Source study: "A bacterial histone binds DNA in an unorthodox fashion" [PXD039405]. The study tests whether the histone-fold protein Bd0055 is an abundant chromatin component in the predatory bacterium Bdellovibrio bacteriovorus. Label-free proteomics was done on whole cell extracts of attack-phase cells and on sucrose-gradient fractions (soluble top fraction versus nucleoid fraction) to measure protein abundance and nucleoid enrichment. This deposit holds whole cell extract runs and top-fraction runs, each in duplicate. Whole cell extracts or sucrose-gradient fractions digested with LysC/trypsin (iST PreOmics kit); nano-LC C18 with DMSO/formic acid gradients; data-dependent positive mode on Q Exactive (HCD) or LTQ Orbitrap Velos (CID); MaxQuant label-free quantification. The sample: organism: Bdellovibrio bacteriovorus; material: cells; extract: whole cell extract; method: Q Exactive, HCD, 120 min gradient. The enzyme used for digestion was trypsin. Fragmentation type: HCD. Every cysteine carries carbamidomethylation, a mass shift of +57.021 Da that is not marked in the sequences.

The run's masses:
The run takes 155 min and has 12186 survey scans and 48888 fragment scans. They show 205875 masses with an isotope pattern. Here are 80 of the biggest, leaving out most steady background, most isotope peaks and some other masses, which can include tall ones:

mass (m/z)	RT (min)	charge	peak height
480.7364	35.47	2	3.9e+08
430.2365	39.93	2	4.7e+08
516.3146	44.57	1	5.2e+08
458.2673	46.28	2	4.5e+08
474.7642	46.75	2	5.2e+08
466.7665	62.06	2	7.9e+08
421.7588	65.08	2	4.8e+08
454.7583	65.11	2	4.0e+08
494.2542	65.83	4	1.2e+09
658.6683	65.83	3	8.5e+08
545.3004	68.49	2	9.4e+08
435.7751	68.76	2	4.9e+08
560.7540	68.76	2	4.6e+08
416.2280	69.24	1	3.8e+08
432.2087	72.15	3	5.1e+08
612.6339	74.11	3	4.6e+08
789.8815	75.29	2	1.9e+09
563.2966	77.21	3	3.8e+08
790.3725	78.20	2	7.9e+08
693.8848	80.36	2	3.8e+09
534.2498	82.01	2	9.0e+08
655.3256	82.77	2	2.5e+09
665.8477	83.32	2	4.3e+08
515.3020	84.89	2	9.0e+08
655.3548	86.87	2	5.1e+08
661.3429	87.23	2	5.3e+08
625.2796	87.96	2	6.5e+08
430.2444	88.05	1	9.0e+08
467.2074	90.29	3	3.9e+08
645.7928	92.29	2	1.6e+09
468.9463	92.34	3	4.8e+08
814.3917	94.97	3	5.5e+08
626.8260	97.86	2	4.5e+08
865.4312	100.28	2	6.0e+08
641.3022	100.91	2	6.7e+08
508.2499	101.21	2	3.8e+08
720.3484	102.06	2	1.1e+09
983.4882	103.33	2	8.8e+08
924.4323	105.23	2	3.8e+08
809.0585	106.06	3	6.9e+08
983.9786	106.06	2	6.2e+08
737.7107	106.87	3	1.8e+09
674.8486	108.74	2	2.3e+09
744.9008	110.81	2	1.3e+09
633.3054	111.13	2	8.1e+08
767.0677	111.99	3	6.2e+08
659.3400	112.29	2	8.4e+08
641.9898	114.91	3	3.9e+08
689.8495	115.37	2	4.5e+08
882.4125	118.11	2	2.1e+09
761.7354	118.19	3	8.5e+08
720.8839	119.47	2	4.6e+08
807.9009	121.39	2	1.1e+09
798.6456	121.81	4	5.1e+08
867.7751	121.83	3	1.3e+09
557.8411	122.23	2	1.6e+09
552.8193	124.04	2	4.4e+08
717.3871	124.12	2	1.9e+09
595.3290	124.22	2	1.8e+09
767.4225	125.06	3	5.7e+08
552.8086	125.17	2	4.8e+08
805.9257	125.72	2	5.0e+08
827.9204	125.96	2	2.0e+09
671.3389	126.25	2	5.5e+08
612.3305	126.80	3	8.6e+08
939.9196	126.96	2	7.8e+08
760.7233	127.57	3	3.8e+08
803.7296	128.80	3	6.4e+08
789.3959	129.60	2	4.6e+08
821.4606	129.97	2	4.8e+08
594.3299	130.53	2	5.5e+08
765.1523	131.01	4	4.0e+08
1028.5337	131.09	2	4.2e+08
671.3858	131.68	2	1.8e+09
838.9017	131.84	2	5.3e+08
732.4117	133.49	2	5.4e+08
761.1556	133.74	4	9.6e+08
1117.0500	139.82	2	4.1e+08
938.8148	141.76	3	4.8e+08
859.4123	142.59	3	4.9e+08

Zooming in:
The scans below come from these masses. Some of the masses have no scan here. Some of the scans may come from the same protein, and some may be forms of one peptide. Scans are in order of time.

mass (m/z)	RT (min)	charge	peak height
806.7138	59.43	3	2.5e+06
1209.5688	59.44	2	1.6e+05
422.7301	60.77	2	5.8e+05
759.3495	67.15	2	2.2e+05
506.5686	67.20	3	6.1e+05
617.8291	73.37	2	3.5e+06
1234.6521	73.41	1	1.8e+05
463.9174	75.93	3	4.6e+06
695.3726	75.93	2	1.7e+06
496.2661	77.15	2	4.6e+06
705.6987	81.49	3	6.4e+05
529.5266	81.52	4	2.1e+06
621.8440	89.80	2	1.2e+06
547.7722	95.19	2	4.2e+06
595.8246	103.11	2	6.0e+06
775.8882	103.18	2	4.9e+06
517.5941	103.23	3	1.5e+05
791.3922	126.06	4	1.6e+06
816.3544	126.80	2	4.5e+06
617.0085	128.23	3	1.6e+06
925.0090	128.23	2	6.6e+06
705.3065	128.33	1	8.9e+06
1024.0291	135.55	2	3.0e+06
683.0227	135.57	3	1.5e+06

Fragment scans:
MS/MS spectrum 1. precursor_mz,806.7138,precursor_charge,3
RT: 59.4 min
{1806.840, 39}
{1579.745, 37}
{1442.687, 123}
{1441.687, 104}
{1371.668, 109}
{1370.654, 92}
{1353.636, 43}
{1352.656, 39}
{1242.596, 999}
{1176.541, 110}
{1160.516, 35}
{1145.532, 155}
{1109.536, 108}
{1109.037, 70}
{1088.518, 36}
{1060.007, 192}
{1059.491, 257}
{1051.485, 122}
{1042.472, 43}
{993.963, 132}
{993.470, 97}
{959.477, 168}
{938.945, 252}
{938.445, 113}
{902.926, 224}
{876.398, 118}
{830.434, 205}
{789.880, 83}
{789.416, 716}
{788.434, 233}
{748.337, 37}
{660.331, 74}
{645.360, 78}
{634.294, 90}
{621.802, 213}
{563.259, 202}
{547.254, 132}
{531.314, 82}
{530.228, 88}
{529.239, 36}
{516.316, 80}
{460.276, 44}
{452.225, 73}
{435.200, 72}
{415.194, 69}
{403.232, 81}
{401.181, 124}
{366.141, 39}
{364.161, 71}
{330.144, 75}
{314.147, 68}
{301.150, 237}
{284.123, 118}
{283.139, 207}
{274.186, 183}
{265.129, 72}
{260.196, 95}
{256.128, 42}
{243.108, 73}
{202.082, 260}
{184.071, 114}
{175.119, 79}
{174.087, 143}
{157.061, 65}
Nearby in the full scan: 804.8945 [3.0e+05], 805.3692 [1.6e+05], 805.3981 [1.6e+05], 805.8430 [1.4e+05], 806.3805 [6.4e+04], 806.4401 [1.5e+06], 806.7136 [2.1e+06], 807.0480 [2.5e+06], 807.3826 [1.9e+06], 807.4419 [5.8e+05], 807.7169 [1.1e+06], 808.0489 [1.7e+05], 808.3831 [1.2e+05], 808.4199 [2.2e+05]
Fragment matches: {"y1 +R": 175.12, "y2 +V": 274.19, "y3 +E": 403.23, "y4 +I": 516.32, "y5 +E": 645.36, "y7 +GQ": 830.43, "y8 +E": 959.48, "y9 +E": 1088.52, "y10 +G": 1145.53, "y11 +P": 1242.60, "y11++": 621.80, "y12 +Q": 1370.65, "y13 +A": 1441.69, "y14++ +H": 789.88, "y16++ +PE": 902.93, "y17++ +A": 938.45, "y19++ +NQ": 1059.49, "y20++ +V": 1109.04, "b2 +NS": 202.08, "b3 +V": 301.15, "b4 +N": 415.19, "b11": 1176.54, "y12-H2O": 1352.66, "y12-NH3": 1353.64, "y18-H2O++": 993.47, "y18-NH3++": 993.96, "b2-H2O": 184.07, "b3-H2O": 283.14, "b3-NH3": 284.12, "a2": 174.09, "NQ internal": 243.11, "NQA internal": 314.15, "PEH internal": 364.16, "APEH internal": 435.20, "PEHAQ internal": 563.26, "y17++ isotope": 938.95, "y20++ isotope": 1109.54, "y12 isotope": 1371.67, "y13 isotope": 1442.69}
Hits:
1) NSVNQAPEHAQPGEEGQEIEVR: 99%
Source protein: GTPase Obg (obg, Q6MGS5)

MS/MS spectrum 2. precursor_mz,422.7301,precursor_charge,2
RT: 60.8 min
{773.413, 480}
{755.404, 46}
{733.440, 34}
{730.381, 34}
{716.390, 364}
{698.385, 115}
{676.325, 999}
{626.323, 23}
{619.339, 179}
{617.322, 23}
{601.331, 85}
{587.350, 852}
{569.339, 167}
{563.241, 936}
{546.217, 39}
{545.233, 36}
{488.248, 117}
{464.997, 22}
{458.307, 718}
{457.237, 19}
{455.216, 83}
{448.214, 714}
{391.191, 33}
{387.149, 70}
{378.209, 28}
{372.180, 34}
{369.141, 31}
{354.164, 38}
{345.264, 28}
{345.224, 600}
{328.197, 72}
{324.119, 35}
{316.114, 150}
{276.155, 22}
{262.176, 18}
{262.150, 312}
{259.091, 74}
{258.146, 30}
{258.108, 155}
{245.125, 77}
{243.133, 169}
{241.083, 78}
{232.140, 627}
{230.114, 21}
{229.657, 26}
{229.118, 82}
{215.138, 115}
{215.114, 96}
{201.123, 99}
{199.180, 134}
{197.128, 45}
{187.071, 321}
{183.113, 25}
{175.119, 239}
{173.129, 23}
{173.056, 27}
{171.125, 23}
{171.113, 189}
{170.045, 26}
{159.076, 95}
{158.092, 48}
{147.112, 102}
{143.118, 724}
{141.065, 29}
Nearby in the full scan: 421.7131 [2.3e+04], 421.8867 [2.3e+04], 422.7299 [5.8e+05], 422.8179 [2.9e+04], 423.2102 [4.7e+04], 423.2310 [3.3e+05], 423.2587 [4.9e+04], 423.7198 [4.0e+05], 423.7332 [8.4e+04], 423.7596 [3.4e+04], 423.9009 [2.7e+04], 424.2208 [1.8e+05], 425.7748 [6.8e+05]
Fragment matches: {"y1 +R": 175.12, "y2 +G": 232.14, "y3 +L": 345.22, "y4 +L": 458.31, "y4++": 229.66, "y5 +E": 587.35, "y6 +E": 716.39, "y7 +G": 773.41, "b3 +AGE": 258.11, "b4 +E": 387.15, "y1-NH3": 158.09, "y2-NH3": 215.11, "y3-NH3": 328.20, "y5-H2O": 569.34, "y6-H2O": 698.39, "y7-H2O": 755.40, "y7-H2O++": 378.21, "b4-H2O": 369.14, "a3": 230.11, "LG-CO internal": 143.12, "GE-CO internal": 159.08, "LG internal": 171.11, "GE internal": 187.07, "EL-CO internal": 215.14, "EE-H2O internal": 241.08, "EL internal": 243.13, "EE internal": 259.09, "GEE internal": 316.11}
Hits:
1) AGEELLGR: 99%
Source protein: Flagellum-specific ATP synthase (fliI, Q6MHY3)

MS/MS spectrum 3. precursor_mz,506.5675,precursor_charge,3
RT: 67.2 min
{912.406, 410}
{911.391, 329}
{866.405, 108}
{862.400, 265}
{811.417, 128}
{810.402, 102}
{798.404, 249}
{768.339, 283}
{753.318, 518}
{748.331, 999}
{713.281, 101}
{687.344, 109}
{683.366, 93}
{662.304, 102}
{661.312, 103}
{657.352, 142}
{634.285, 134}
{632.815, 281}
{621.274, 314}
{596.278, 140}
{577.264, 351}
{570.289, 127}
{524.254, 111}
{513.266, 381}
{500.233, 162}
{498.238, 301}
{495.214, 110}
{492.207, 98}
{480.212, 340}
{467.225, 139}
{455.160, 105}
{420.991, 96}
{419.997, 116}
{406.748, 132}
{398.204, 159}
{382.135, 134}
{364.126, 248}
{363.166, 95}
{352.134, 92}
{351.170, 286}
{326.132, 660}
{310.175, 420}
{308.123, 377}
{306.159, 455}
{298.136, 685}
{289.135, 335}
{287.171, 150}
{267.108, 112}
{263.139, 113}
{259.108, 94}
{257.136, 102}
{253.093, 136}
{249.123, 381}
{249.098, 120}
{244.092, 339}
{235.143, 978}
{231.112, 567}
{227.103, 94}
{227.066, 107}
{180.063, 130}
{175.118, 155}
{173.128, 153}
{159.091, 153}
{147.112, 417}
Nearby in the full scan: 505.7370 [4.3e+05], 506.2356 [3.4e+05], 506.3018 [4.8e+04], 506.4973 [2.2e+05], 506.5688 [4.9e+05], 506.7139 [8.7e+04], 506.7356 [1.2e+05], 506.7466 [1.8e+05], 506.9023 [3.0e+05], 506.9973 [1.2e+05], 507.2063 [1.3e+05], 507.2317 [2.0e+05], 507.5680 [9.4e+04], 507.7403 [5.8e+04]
Fragment matches: {"y1 +K": 147.11, "y3 +GM[Oxidation]": 351.17, "y4 +E": 480.21, "y5 +P": 577.26, "y5++": 289.14, "y6 +G": 634.29, "y8 +DL": 862.40, "y9++ +H": 500.23, "y3-CH4SO": 287.17, "y5-CH4SO": 513.27, "y5-CH4SO++": 257.14, "y6-CH4SO": 570.29, "y7-CH4SO": 683.37, "y8-CH4SO": 798.40, "b2-H2O": 259.11, "b6-H2O": 753.32, "b7-H2O": 866.41, "a2": 249.12, "EHD-H2O internal": 364.13, "EHD internal": 382.14}
Hits:
1) EFIEHDLGPEGM[Oxidation]K: 85%
2) something unlisted: 15%
Source protein: Flagellum-specific ATP synthase (fliI, Q6MHY3)

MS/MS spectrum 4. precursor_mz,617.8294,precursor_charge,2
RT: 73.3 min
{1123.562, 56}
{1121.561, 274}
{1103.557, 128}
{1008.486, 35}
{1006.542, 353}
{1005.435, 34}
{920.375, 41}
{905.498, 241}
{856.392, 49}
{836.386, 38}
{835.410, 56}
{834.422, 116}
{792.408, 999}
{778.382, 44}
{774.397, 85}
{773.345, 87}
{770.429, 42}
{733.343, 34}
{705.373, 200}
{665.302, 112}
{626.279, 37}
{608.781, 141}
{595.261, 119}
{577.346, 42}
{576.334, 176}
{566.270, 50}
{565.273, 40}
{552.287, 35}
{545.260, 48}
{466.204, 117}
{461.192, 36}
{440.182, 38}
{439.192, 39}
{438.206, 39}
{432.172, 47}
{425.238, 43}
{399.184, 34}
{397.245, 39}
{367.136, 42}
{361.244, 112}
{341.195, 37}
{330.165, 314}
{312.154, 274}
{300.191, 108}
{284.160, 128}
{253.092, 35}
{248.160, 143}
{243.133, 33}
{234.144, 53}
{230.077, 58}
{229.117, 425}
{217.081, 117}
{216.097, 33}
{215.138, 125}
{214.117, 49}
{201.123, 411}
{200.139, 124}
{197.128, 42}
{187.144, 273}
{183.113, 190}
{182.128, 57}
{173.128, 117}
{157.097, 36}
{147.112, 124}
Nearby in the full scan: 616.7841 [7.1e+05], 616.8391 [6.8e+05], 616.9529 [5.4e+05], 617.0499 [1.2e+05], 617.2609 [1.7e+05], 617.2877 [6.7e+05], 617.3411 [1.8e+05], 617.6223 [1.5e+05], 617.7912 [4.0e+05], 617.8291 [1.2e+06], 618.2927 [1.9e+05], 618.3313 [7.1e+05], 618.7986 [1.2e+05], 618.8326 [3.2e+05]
Fragment matches: {"y1 +K": 147.11, "y2 +T": 248.16, "y3 +L": 361.24, "y5 +SQ": 576.33, "y6 +E": 705.37, "y7 +S": 792.41, "y8 +L": 905.50, "y9 +T": 1006.54, "y10 +D": 1121.56, "b2 +ID": 229.12, "b3 +T": 330.17, "y7-H2O": 774.40, "y10-H2O": 1103.56, "y10-H2O++": 552.29, "b3-H2O": 312.15, "b4-H2O": 425.24, "b8-H2O": 856.39, "a2": 201.12, "TL-CO internal": 187.14, "TL-H2O internal": 197.13, "TL internal": 215.14, "SQ internal": 216.10, "DT internal": 217.08, "SESQ internal": 432.17}
Hits:
1) IDTLSESQLTK: 99%
Source protein: GTPase Obg (obg, Q6MGS5)
Likely co-fragmented peptide: VGGVM[Oxidation]FYNDSK, 2+, precursor 616.78. Ions: b2 157.10, b3 214.12, y2 234.14, y5 626.28, y6 773.35, y7 920.38

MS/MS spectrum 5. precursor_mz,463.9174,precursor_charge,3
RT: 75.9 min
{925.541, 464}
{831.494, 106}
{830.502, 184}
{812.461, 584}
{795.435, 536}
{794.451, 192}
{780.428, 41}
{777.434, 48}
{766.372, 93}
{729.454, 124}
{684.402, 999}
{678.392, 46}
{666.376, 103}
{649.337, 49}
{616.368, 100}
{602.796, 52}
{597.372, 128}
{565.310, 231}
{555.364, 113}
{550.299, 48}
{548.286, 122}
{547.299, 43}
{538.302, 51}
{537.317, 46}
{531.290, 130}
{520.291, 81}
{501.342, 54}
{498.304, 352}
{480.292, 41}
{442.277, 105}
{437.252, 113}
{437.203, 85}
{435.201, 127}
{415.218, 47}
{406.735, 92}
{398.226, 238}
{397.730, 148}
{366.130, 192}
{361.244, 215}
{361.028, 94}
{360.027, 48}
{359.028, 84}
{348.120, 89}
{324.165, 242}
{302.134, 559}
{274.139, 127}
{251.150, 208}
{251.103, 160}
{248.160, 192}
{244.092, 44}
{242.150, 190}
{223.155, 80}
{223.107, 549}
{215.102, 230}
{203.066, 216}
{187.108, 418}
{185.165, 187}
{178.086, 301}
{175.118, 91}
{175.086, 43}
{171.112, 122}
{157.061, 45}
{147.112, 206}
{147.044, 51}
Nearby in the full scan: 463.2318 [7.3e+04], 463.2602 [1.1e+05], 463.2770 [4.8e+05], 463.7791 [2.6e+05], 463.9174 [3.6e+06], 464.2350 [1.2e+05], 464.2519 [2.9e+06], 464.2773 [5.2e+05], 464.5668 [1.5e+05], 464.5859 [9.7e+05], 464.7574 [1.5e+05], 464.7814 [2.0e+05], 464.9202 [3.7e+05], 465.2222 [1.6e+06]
Fragment matches: {"y1 +K": 147.11, "y2 +T": 248.16, "y3 +L": 361.24, "y4 +H": 498.30, "y5 +V": 597.37, "y6 +S": 684.40, "y7 +Q": 812.46, "y7++": 406.74, "y8 +I": 925.54, "b2 +YS": 251.10, "b3 +D": 366.13, "y4-H2O": 480.29, "y7-H2O": 794.45, "y7-NH3": 795.44, "y7-H2O++": 397.73, "y7-NH3++": 398.23, "b3-H2O": 348.12, "a2": 223.11, "SV internal": 187.11, "SD internal": 203.07, "DV internal": 215.10, "HL-CO internal": 223.16, "IQ internal": 242.15, "HL internal": 251.15, "SDV internal": 302.13, "SVH internal": 324.17, "SDVI internal": 415.22, "SVHL internal": 437.25}
Hits:
1) YSDVIQSVHLTK: 99%
Source protein: Flagellum-specific ATP synthase (fliI, Q6MHY3)

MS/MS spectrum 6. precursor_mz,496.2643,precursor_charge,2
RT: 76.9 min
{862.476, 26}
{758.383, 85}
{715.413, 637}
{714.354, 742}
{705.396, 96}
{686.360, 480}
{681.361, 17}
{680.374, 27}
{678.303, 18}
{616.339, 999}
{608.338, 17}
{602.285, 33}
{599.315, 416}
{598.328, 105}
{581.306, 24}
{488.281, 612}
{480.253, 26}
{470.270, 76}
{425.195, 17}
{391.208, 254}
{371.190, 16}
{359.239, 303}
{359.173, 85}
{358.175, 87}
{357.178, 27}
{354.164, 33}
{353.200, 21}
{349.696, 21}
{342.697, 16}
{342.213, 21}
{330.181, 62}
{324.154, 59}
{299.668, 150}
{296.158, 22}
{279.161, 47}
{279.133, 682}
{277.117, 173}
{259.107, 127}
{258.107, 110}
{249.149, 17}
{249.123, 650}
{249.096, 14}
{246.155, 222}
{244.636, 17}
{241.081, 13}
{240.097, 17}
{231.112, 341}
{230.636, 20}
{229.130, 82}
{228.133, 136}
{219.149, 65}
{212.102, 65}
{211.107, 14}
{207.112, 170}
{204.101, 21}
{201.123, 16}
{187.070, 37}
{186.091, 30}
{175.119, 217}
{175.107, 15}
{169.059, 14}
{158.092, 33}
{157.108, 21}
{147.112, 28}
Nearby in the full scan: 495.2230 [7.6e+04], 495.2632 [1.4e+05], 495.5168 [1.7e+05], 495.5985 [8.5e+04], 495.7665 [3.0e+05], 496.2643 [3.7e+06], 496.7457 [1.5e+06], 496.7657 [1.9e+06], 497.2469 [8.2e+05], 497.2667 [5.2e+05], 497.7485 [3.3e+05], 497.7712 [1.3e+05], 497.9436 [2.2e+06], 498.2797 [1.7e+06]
Fragment matches: {"y1 +R": 175.12, "y2 +A": 246.16, "y3 +L": 359.24, "y4 +E": 488.28, "y5 +Q": 616.34, "y6 +V": 715.41, "y7 +F": 862.48, "b2 +EF": 277.12, "y1-H2O": 157.11, "y1-NH3": 158.09, "y2-NH3": 229.13, "y3-NH3": 342.21, "y4-H2O": 470.27, "y5-H2O": 598.33, "y5-NH3": 599.32, "y5-H2O++": 299.67, "y6-NH3++": 349.70, "b2-H2O": 259.11, "b3-H2O": 358.18, "a2": 249.12, "VQ internal": 228.13, "QE-H2O internal": 240.10, "QE internal": 258.11, "VQE internal": 357.18, "QEL internal": 371.19}
Hits:
1) EFVQELAR: 99%
Source protein: GTPase Obg (obg, Q6MGS5)

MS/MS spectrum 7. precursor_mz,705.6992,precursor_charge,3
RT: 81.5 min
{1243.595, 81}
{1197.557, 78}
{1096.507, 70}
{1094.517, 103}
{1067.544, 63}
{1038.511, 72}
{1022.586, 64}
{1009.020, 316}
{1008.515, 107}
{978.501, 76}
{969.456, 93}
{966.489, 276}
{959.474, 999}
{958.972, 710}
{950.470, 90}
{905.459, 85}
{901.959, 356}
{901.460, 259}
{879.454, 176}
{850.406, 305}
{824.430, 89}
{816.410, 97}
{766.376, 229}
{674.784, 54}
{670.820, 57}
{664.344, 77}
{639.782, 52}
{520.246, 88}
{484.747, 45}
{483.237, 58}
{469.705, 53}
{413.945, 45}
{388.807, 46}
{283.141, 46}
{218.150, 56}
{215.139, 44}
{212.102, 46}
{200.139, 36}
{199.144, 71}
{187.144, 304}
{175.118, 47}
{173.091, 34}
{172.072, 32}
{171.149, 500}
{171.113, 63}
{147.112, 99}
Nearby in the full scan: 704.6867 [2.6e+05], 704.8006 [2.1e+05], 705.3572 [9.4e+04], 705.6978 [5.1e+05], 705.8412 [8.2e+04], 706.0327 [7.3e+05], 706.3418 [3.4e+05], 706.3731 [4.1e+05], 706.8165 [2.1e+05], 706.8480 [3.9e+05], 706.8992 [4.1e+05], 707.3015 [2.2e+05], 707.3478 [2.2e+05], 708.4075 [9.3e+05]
Fragment matches: {"y1 +R": 175.12, "y4++ +ENF": 283.14, "y5 +V": 664.34, "y7 +GE": 850.41, "y8 +K": 978.50, "y14++": 816.41, "y16++ +GL": 901.46, "y17++ +D": 958.97, "y18++ +V": 1008.52, "b2 +VV": 199.14, "y17-NH3++": 950.47, "a2": 171.15, "y16++ isotope": 901.96, "y17++ isotope": 959.47}
Hits:
1) VVDGLGRPLDDKGEVENFR: 99%
Source protein: Flagellum-specific ATP synthase (fliI, Q6MHY3)
Likely co-fragmented peptide: APNYSISGQFEAK, 2+, precursor 706.35. Ions: y1 147.11, y2 218.15, y7 766.38, y8 879.45, y9 966.49, y11 1243.60

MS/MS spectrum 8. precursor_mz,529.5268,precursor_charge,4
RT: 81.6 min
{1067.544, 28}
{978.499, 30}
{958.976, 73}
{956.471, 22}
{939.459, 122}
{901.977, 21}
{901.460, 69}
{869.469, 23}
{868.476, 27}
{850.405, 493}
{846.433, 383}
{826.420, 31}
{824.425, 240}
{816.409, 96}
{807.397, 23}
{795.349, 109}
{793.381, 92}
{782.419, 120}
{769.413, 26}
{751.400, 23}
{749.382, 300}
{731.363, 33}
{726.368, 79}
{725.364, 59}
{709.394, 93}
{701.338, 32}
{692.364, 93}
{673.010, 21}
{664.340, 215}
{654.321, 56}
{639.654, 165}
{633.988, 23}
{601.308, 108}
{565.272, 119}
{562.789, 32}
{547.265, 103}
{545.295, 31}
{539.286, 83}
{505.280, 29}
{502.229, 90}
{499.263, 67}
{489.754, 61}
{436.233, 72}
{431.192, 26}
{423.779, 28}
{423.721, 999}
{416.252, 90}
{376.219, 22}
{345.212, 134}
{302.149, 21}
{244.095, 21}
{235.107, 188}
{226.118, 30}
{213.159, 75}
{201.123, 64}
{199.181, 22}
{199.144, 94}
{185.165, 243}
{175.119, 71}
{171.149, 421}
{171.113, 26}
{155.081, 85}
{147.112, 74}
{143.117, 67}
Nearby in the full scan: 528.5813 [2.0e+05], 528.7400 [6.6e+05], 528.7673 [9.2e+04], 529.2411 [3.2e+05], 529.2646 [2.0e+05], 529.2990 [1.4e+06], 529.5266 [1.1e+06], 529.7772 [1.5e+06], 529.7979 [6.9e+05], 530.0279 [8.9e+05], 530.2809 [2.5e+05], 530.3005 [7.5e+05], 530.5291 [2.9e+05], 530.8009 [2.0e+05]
Same neutral mass as scan 7, in a different charge state and at about the same time. Recurring here: that scan's b2, y1, y5, y7, y8, y14++, y16++ and y17++.
Fragment matches: {"y1 +R": 175.12, "y3 +NF": 436.23, "y4 +E": 565.27, "y5 +V": 664.34, "y6 +E": 793.38, "y7 +G": 850.41, "y8 +K": 978.50, "y8++": 489.75, "y9++ +D": 547.27, "y14++": 816.41, "y16++ +GL": 901.46, "y16+++": 601.31, "y17++ +D": 958.98, "y17+++": 639.65, "b2 +VV": 199.14, "y12-NH3++": 701.34, "y14-H2O++": 807.40, "a2": 171.15}
Hits:
1) VVDGLGRPLDDKGEVENFR: 99%
Source protein: Flagellum-specific ATP synthase (fliI, Q6MHY3)

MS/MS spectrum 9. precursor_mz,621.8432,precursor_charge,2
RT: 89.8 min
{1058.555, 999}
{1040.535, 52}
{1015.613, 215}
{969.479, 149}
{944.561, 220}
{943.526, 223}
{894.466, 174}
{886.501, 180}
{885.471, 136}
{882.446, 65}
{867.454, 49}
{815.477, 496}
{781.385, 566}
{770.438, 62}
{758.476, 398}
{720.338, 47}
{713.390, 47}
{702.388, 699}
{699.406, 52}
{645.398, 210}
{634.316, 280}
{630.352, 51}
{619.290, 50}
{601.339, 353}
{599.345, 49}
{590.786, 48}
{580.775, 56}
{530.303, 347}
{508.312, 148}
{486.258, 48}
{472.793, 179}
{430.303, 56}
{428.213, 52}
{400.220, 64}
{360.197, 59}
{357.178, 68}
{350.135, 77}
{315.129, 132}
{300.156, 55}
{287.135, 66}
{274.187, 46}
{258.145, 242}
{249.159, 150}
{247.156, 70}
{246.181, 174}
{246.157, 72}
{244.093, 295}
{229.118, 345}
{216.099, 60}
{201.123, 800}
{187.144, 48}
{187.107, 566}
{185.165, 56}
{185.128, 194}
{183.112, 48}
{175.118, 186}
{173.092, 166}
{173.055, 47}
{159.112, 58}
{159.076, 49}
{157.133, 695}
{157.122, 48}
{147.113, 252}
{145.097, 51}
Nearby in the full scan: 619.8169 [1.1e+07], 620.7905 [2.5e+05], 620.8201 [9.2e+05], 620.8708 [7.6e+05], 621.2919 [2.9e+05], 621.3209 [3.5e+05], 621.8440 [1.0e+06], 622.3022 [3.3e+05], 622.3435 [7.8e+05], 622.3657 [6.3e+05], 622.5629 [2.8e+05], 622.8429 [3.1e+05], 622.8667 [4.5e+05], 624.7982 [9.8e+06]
Fragment matches: {"y1 +R": 175.12, "y3 +GQ": 360.20, "y5 +GL": 530.30, "y6 +A": 601.34, "y7 +T": 702.39, "y8 +L": 815.48, "y9 +A": 886.50, "y10 +G": 943.53, "y11 +N[Deamidated]": 1058.56, "b2 +AI": 185.13, "b3 +N[Deamidated]": 300.16, "b4 +G": 357.18, "b5 +A": 428.21, "b8 +LTA": 713.39, "y11-H2O": 1040.54, "a2": 157.13, "a5": 400.22, "N[Deamidated]GA internal": 244.09}
Hits:
1) AIN[Deamidated]GALTAGLGQR: 99%
Source protein: Flagellum-specific ATP synthase (fliI, Q6MHY3)

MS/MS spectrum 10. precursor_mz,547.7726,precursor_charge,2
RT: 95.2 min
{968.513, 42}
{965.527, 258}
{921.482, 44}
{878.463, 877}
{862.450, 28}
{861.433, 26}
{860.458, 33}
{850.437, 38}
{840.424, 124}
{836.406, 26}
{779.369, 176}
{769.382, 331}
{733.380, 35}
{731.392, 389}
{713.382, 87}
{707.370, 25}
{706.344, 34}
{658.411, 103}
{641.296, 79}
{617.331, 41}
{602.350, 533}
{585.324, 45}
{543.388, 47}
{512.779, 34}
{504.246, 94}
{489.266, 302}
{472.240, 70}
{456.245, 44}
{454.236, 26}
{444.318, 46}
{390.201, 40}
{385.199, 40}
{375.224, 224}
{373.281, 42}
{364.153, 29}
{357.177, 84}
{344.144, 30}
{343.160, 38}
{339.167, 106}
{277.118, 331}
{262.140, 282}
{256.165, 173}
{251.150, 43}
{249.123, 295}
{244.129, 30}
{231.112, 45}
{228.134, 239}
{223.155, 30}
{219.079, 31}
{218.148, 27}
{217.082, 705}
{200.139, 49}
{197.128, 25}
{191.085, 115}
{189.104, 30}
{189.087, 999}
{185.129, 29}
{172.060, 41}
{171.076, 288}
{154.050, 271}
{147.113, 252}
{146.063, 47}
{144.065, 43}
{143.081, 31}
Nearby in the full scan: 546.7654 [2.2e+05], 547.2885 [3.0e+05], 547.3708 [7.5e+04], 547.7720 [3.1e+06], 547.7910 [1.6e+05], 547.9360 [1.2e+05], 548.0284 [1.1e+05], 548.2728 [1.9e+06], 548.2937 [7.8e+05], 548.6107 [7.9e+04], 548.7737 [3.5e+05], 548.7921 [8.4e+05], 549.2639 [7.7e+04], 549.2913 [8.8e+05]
Fragment matches: {"y1 +K": 147.11, "y2 +D": 262.14, "y3 +L": 375.22, "y4 +N": 489.27, "y5 +L": 602.35, "y6 +E": 731.39, "y7 +F": 878.46, "b2 +SE": 217.08, "b3 +F": 364.15, "y2-H2O": 244.13, "y4-NH3": 472.24, "y5-NH3": 585.32, "y6-H2O": 713.38, "y7-H2O": 860.46, "y7-NH3": 861.43, "a2": 189.09, "LN-CO internal": 200.14, "LN internal": 228.13, "EF-CO internal": 249.12, "EF internal": 277.12, "ELN-H2O internal": 339.17, "NLD internal": 343.16, "ELN internal": 357.18, "FEL internal": 390.20, "LNLD internal": 456.25, "FELN internal": 504.25}
Hits:
1) SEFELNLDK: 99%
Source protein: Flagellum-specific ATP synthase (fliI, Q6MHY3)

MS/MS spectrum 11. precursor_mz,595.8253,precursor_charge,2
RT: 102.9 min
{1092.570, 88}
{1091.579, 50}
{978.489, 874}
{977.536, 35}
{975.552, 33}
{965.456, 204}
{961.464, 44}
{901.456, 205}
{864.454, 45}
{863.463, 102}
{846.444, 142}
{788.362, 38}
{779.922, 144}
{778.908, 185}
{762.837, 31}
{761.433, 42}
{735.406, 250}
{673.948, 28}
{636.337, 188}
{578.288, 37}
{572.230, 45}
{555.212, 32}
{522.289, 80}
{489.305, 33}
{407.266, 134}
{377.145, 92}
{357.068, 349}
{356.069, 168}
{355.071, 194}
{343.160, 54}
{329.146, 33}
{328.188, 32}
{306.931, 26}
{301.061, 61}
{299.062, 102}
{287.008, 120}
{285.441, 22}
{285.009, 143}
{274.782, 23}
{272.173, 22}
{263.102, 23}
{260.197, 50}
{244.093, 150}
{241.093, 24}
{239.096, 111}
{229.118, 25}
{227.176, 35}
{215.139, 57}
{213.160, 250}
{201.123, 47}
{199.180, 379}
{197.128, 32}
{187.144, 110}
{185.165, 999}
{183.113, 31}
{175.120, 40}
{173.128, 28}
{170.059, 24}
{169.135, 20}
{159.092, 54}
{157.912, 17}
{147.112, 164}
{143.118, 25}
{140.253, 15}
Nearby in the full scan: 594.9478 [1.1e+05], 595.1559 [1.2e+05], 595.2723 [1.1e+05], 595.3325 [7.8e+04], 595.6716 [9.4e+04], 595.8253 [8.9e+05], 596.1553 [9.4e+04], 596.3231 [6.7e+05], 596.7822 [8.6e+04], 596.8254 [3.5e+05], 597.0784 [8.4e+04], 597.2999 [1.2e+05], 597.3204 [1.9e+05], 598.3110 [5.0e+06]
Fragment matches: {"y1 +K": 147.11, "y2 +L": 260.20, "y3 +F": 407.27, "y4 +D": 522.29, "y5 +N": 636.34, "y6 +V": 735.41, "y7 +Q": 863.46, "y8 +D": 978.49, "y9 +I": 1091.58, "b2 +VI": 213.16, "b3 +D": 328.19, "y7-NH3": 846.44, "y8-NH3": 961.46, "a2": 185.17, "ID-CO internal": 201.12, "ID internal": 229.12, "DQ internal": 244.09, "DF internal": 263.10, "VND internal": 329.15, "DQV internal": 343.16, "NDF internal": 377.15}
Hits:
1) VIDQVNDFLK: 99%
Source protein: Flagellum-specific ATP synthase (fliI, Q6MHY3)

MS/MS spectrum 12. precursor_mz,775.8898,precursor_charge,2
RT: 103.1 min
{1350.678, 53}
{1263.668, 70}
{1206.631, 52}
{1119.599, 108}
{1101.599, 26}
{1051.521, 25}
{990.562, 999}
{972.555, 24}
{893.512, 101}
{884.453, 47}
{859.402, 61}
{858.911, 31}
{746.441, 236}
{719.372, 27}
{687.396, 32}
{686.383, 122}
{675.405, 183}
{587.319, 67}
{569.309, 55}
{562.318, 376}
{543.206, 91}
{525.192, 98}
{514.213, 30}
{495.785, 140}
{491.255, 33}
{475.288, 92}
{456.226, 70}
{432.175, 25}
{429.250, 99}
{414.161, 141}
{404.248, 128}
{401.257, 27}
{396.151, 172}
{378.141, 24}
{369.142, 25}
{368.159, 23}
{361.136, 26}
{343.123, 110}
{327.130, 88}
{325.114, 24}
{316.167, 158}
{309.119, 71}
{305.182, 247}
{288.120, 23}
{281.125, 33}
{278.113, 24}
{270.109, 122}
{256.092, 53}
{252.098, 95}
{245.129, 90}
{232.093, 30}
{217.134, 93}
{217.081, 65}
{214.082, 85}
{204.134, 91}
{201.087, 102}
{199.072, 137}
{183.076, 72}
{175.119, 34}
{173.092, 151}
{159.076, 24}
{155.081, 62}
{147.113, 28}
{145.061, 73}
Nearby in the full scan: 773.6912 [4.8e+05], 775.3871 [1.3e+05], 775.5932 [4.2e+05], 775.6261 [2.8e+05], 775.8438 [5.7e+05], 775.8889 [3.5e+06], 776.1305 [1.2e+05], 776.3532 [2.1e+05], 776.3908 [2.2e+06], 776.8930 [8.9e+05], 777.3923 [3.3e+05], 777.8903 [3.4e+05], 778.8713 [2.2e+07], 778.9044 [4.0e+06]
Fragment matches: {"y1 +K": 147.11, "y2 +G": 204.13, "y3 +T": 305.18, "y4 +V": 404.25, "y5 +A": 475.29, "y6 +S": 562.32, "y7 +I": 675.41, "y8 +A": 746.44, "y9 +F": 893.51, "y10 +P": 990.56, "y10++": 495.79, "y11 +E": 1119.60, "y12 +S": 1206.63, "y13 +G": 1263.67, "y14 +S": 1350.68, "b2 +EA": 201.09, "b3 +S": 288.12, "b5 +GS": 432.18, "y10-H2O": 972.56, "y11-H2O": 1101.60, "b2-H2O": 183.08, "b3-H2O": 270.11, "b4-H2O": 327.13, "b5-H2O": 414.16, "b6-H2O": 543.21, "a2": 173.09, "SG internal": 145.06, "AS internal": 159.08, "SE-H2O internal": 199.07, "SGS-H2O internal": 214.08, "SE internal": 217.08, "PF-CO internal": 217.13, "SGS internal": 232.09, "PF internal": 245.13, "PFA internal": 316.17, "SGSE internal": 361.14, "PFAI internal": 429.25, "PFAISA internal": 587.32}
Hits:
1) EASGSEPFAISAVTGK: 99%
Source protein: GTPase Obg (obg, Q6MGS5)

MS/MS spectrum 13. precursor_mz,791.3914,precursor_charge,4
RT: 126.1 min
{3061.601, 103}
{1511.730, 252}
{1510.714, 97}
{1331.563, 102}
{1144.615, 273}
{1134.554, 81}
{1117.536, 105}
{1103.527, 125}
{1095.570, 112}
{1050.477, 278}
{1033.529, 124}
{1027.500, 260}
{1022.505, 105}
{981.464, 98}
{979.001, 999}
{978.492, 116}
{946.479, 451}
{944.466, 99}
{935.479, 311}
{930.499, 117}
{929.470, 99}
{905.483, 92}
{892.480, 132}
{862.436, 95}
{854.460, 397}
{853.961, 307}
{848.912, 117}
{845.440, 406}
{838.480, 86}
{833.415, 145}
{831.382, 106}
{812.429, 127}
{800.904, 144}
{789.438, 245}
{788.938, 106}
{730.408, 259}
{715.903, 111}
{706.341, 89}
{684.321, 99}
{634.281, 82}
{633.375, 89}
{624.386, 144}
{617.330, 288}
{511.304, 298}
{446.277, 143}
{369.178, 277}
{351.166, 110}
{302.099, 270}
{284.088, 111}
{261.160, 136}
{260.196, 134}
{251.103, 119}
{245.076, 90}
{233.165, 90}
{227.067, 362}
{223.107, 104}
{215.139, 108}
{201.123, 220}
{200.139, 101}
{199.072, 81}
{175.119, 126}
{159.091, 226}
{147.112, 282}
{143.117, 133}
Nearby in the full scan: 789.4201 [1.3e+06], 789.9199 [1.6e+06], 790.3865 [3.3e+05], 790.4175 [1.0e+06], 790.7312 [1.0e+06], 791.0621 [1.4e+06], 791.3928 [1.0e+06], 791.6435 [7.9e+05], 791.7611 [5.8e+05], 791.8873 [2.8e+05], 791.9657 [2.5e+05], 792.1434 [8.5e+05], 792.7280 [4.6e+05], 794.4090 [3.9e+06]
Fragment matches: {"y1 +K": 147.11, "y2 +L": 260.20, "y5 +NNE": 617.33, "y6 +I": 730.41, "y7 +D": 845.44, "y8 +T": 946.48, "b2 +LF": 261.16, "b4 +IH": 511.30, "b5 +L": 624.39, "b7 +VD": 838.48, "b16++": 848.91, "b17++ +L": 905.48, "b19++ +ED": 1027.50, "y8-NH3": 929.47, "y14-NH3++": 831.38, "y17-NH3++": 981.46, "a2": 233.17}
Hits:
1) LFIHLVDASGMSGRDPLEDYTDINNELK: 90%
Source protein: GTPase Obg (obg, Q6MGS5)

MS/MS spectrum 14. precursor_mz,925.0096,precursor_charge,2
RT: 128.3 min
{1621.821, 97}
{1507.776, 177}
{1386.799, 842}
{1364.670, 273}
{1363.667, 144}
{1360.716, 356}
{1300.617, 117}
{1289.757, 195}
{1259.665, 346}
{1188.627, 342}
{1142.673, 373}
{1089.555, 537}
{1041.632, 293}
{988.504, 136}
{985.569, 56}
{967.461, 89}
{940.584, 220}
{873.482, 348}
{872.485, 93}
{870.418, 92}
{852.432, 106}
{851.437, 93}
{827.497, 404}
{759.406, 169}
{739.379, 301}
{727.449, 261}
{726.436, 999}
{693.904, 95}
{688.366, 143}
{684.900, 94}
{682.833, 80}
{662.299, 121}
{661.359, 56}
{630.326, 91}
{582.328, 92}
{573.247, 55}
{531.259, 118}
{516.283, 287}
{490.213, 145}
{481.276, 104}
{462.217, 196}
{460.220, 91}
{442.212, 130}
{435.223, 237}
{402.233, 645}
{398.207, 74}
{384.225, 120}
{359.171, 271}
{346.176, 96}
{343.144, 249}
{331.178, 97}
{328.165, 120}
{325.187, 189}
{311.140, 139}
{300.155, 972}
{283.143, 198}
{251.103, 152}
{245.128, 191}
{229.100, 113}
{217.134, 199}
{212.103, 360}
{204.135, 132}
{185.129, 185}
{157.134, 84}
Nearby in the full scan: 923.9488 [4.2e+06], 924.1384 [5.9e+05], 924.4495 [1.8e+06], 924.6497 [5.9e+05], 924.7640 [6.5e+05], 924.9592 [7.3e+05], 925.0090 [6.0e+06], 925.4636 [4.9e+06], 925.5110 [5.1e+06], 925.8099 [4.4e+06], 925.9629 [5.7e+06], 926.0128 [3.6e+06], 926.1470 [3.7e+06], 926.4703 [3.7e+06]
Fragment matches: {"y8": 827.50, "y9 +L": 940.58, "y10 +T": 1041.63, "y11 +T": 1142.67, "y12 +F": 1289.76, "y13 +P": 1386.80, "y13++": 693.90, "b2 +IA": 185.13, "b3 +D": 300.16, "y13-H2O++": 684.90, "a2": 157.13, "PNL internal": 325.19, "PFT-H2O internal": 328.17, "PFT internal": 346.18, "NLGV internal": 384.23, "PNLGV internal": 481.28, "PFTTLT internal": 661.36}
Hits:
1) IADYPFTTLTPNLGVVK: 99%
Source protein: GTPase Obg (obg, Q6MGS5)

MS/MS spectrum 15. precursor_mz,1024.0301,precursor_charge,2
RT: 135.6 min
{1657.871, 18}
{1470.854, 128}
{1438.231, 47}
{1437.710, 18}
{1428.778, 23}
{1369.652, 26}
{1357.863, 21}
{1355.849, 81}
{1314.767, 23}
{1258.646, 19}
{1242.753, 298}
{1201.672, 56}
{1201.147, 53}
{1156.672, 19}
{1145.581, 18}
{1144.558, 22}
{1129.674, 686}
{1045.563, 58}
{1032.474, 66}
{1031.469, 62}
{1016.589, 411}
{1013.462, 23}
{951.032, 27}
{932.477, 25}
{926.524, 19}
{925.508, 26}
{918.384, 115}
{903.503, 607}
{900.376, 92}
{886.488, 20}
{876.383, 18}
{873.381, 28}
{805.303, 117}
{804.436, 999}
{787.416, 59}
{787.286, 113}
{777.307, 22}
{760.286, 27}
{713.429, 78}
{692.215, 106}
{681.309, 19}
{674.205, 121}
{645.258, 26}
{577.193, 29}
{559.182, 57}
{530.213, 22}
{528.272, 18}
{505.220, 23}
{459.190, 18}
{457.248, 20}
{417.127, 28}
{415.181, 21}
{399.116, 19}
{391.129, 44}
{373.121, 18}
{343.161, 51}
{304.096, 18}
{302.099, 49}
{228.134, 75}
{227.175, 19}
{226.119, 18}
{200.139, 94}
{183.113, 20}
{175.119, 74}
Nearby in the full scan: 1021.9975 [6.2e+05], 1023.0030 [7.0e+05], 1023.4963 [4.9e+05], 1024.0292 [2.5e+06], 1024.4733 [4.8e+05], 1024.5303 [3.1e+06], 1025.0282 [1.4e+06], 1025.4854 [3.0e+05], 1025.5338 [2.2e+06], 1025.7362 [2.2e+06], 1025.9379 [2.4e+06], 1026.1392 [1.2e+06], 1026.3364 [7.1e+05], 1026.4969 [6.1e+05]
Fragment matches: {"y1 +R": 175.12, "y7": 804.44, "y8 +V": 903.50, "y9 +I": 1016.59, "y10 +L": 1129.67, "y11 +I": 1242.75, "y12 +L": 1355.85, "y13 +D": 1470.85, "y16++ +DGE": 886.49, "b4": 391.13, "b6 +GE": 577.19, "b7 +D": 692.22, "b8 +L": 805.30, "b9 +I": 918.38, "b10 +L": 1031.47, "b11 +I": 1144.56, "y7-NH3": 787.42, "b4-H2O": 373.12, "b6-H2O": 559.18, "b7-H2O": 674.21, "b8-H2O": 787.29, "b9-H2O": 900.38, "b10-H2O": 1013.46, "a8": 777.31, "PQ internal": 226.12, "LI internal": 227.18, "DGE internal": 302.10, "GMD internal": 304.10, "GEDL internal": 415.18, "DGED internal": 417.13, "b10 isotope": 1032.47}
Hits:
1) SGMDGEDLILIVPQGTVFR: 99%
Source protein: GTPase Obg (obg, Q6MGS5)

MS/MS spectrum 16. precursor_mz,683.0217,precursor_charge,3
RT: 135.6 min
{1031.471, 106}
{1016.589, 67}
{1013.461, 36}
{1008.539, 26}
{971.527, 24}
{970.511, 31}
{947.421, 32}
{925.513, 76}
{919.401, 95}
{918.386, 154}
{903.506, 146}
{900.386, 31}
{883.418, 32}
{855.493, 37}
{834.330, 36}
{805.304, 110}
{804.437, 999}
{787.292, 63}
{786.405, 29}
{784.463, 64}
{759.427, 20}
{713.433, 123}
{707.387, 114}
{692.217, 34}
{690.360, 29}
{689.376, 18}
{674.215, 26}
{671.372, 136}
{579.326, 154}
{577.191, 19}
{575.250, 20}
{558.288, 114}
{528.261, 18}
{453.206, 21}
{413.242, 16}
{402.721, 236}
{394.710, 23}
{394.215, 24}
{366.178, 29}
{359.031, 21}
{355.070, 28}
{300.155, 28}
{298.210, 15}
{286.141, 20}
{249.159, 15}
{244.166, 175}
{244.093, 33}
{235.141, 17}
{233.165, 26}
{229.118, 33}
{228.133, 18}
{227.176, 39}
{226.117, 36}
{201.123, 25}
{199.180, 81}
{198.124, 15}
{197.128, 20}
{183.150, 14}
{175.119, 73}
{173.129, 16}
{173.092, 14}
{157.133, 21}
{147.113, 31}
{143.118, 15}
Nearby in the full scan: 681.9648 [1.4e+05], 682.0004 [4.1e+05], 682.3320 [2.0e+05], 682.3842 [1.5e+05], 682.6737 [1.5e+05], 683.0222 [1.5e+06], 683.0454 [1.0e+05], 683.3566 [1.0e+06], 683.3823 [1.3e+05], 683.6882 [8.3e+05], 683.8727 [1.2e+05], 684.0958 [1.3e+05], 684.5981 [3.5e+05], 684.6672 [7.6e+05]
The same neutral mass as scan 15, in a different charge state and at about the same time. The peaks in common include scan 15's b7, b8, b9, b10, y1, y7, y8 and y9.
Fragment matches: {"y1 +R": 175.12, "y5": 579.33, "y6 +Q": 707.39, "y7 +P": 804.44, "y7++": 402.72, "y8 +V": 903.51, "y9 +I": 1016.59, "b6": 577.19, "b7 +D": 692.22, "b8 +L": 805.30, "b9 +I": 918.39, "b10 +L": 1031.47, "y6-H2O": 689.38, "y6-NH3": 690.36, "b7-H2O": 674.22, "b8-H2O": 787.29, "b9-H2O": 900.39, "b10-H2O": 1013.46, "TV-CO internal": 173.13, "VP internal": 197.13, "PQ-CO internal": 198.12, "LI-CO internal": 199.18, "TV internal": 201.12, "PQ internal": 226.12, "LI internal": 227.18, "DL internal": 229.12}
Hits:
1) SGMDGEDLILIVPQGTVFR: 99%
Source protein: GTPase Obg (obg, Q6MGS5)

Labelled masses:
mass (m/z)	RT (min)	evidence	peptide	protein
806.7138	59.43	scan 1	NSVNQAPEHAQPGEEGQEIEVR	obg
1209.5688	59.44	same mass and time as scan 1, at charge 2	NSVNQAPEHAQPGEEGQEIEVR	obg
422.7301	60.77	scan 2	AGEELLGR	fliI
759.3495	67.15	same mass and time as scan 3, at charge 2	EFIEHDLGPEGM[Oxidation]K	fliI
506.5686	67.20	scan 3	EFIEHDLGPEGM[Oxidation]K	fliI
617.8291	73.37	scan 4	IDTLSESQLTK	obg
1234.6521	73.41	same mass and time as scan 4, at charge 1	IDTLSESQLTK	obg
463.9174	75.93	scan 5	YSDVIQSVHLTK	fliI
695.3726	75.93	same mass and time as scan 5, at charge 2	YSDVIQSVHLTK	fliI
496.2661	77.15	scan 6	EFVQELAR	obg
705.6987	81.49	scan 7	VVDGLGRPLDDKGEVENFR	fliI
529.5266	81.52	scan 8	VVDGLGRPLDDKGEVENFR	fliI
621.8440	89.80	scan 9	AIN[Deamidated]GALTAGLGQR	fliI
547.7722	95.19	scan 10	SEFELNLDK	fliI
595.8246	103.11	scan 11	VIDQVNDFLK	fliI
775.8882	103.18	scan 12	EASGSEPFAISAVTGK	obg
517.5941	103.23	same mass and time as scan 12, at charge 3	EASGSEPFAISAVTGK	obg
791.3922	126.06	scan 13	LFIHLVDASGMSGRDPLEDYTDINNELK	obg
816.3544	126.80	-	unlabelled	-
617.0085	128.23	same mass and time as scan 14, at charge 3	IADYPFTTLTPNLGVVK	obg
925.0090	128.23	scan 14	IADYPFTTLTPNLGVVK	obg
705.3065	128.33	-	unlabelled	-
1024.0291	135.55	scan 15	SGMDGEDLILIVPQGTVFR	obg
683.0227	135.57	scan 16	SGMDGEDLILIVPQGTVFR	obg

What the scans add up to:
- Scans 1, 4, 6, 12, 13, 14, 15 and 16: 7 peptides of GTPase Obg (obg, Q6MGS5). These scans cover residues 79-97, 130-151, 184-200, 238-265, 292-302, 309-324 and 328-335 of its 343 residues.
- Scans 2, 3, 5, 7, 8, 9, 10 and 11: 7 peptides of Flagellum-specific ATP synthase (fliI, Q6MHY3). These scans cover residues 2-22, 99-125, 152-164, 205-217 and 410-419 of its 442 residues.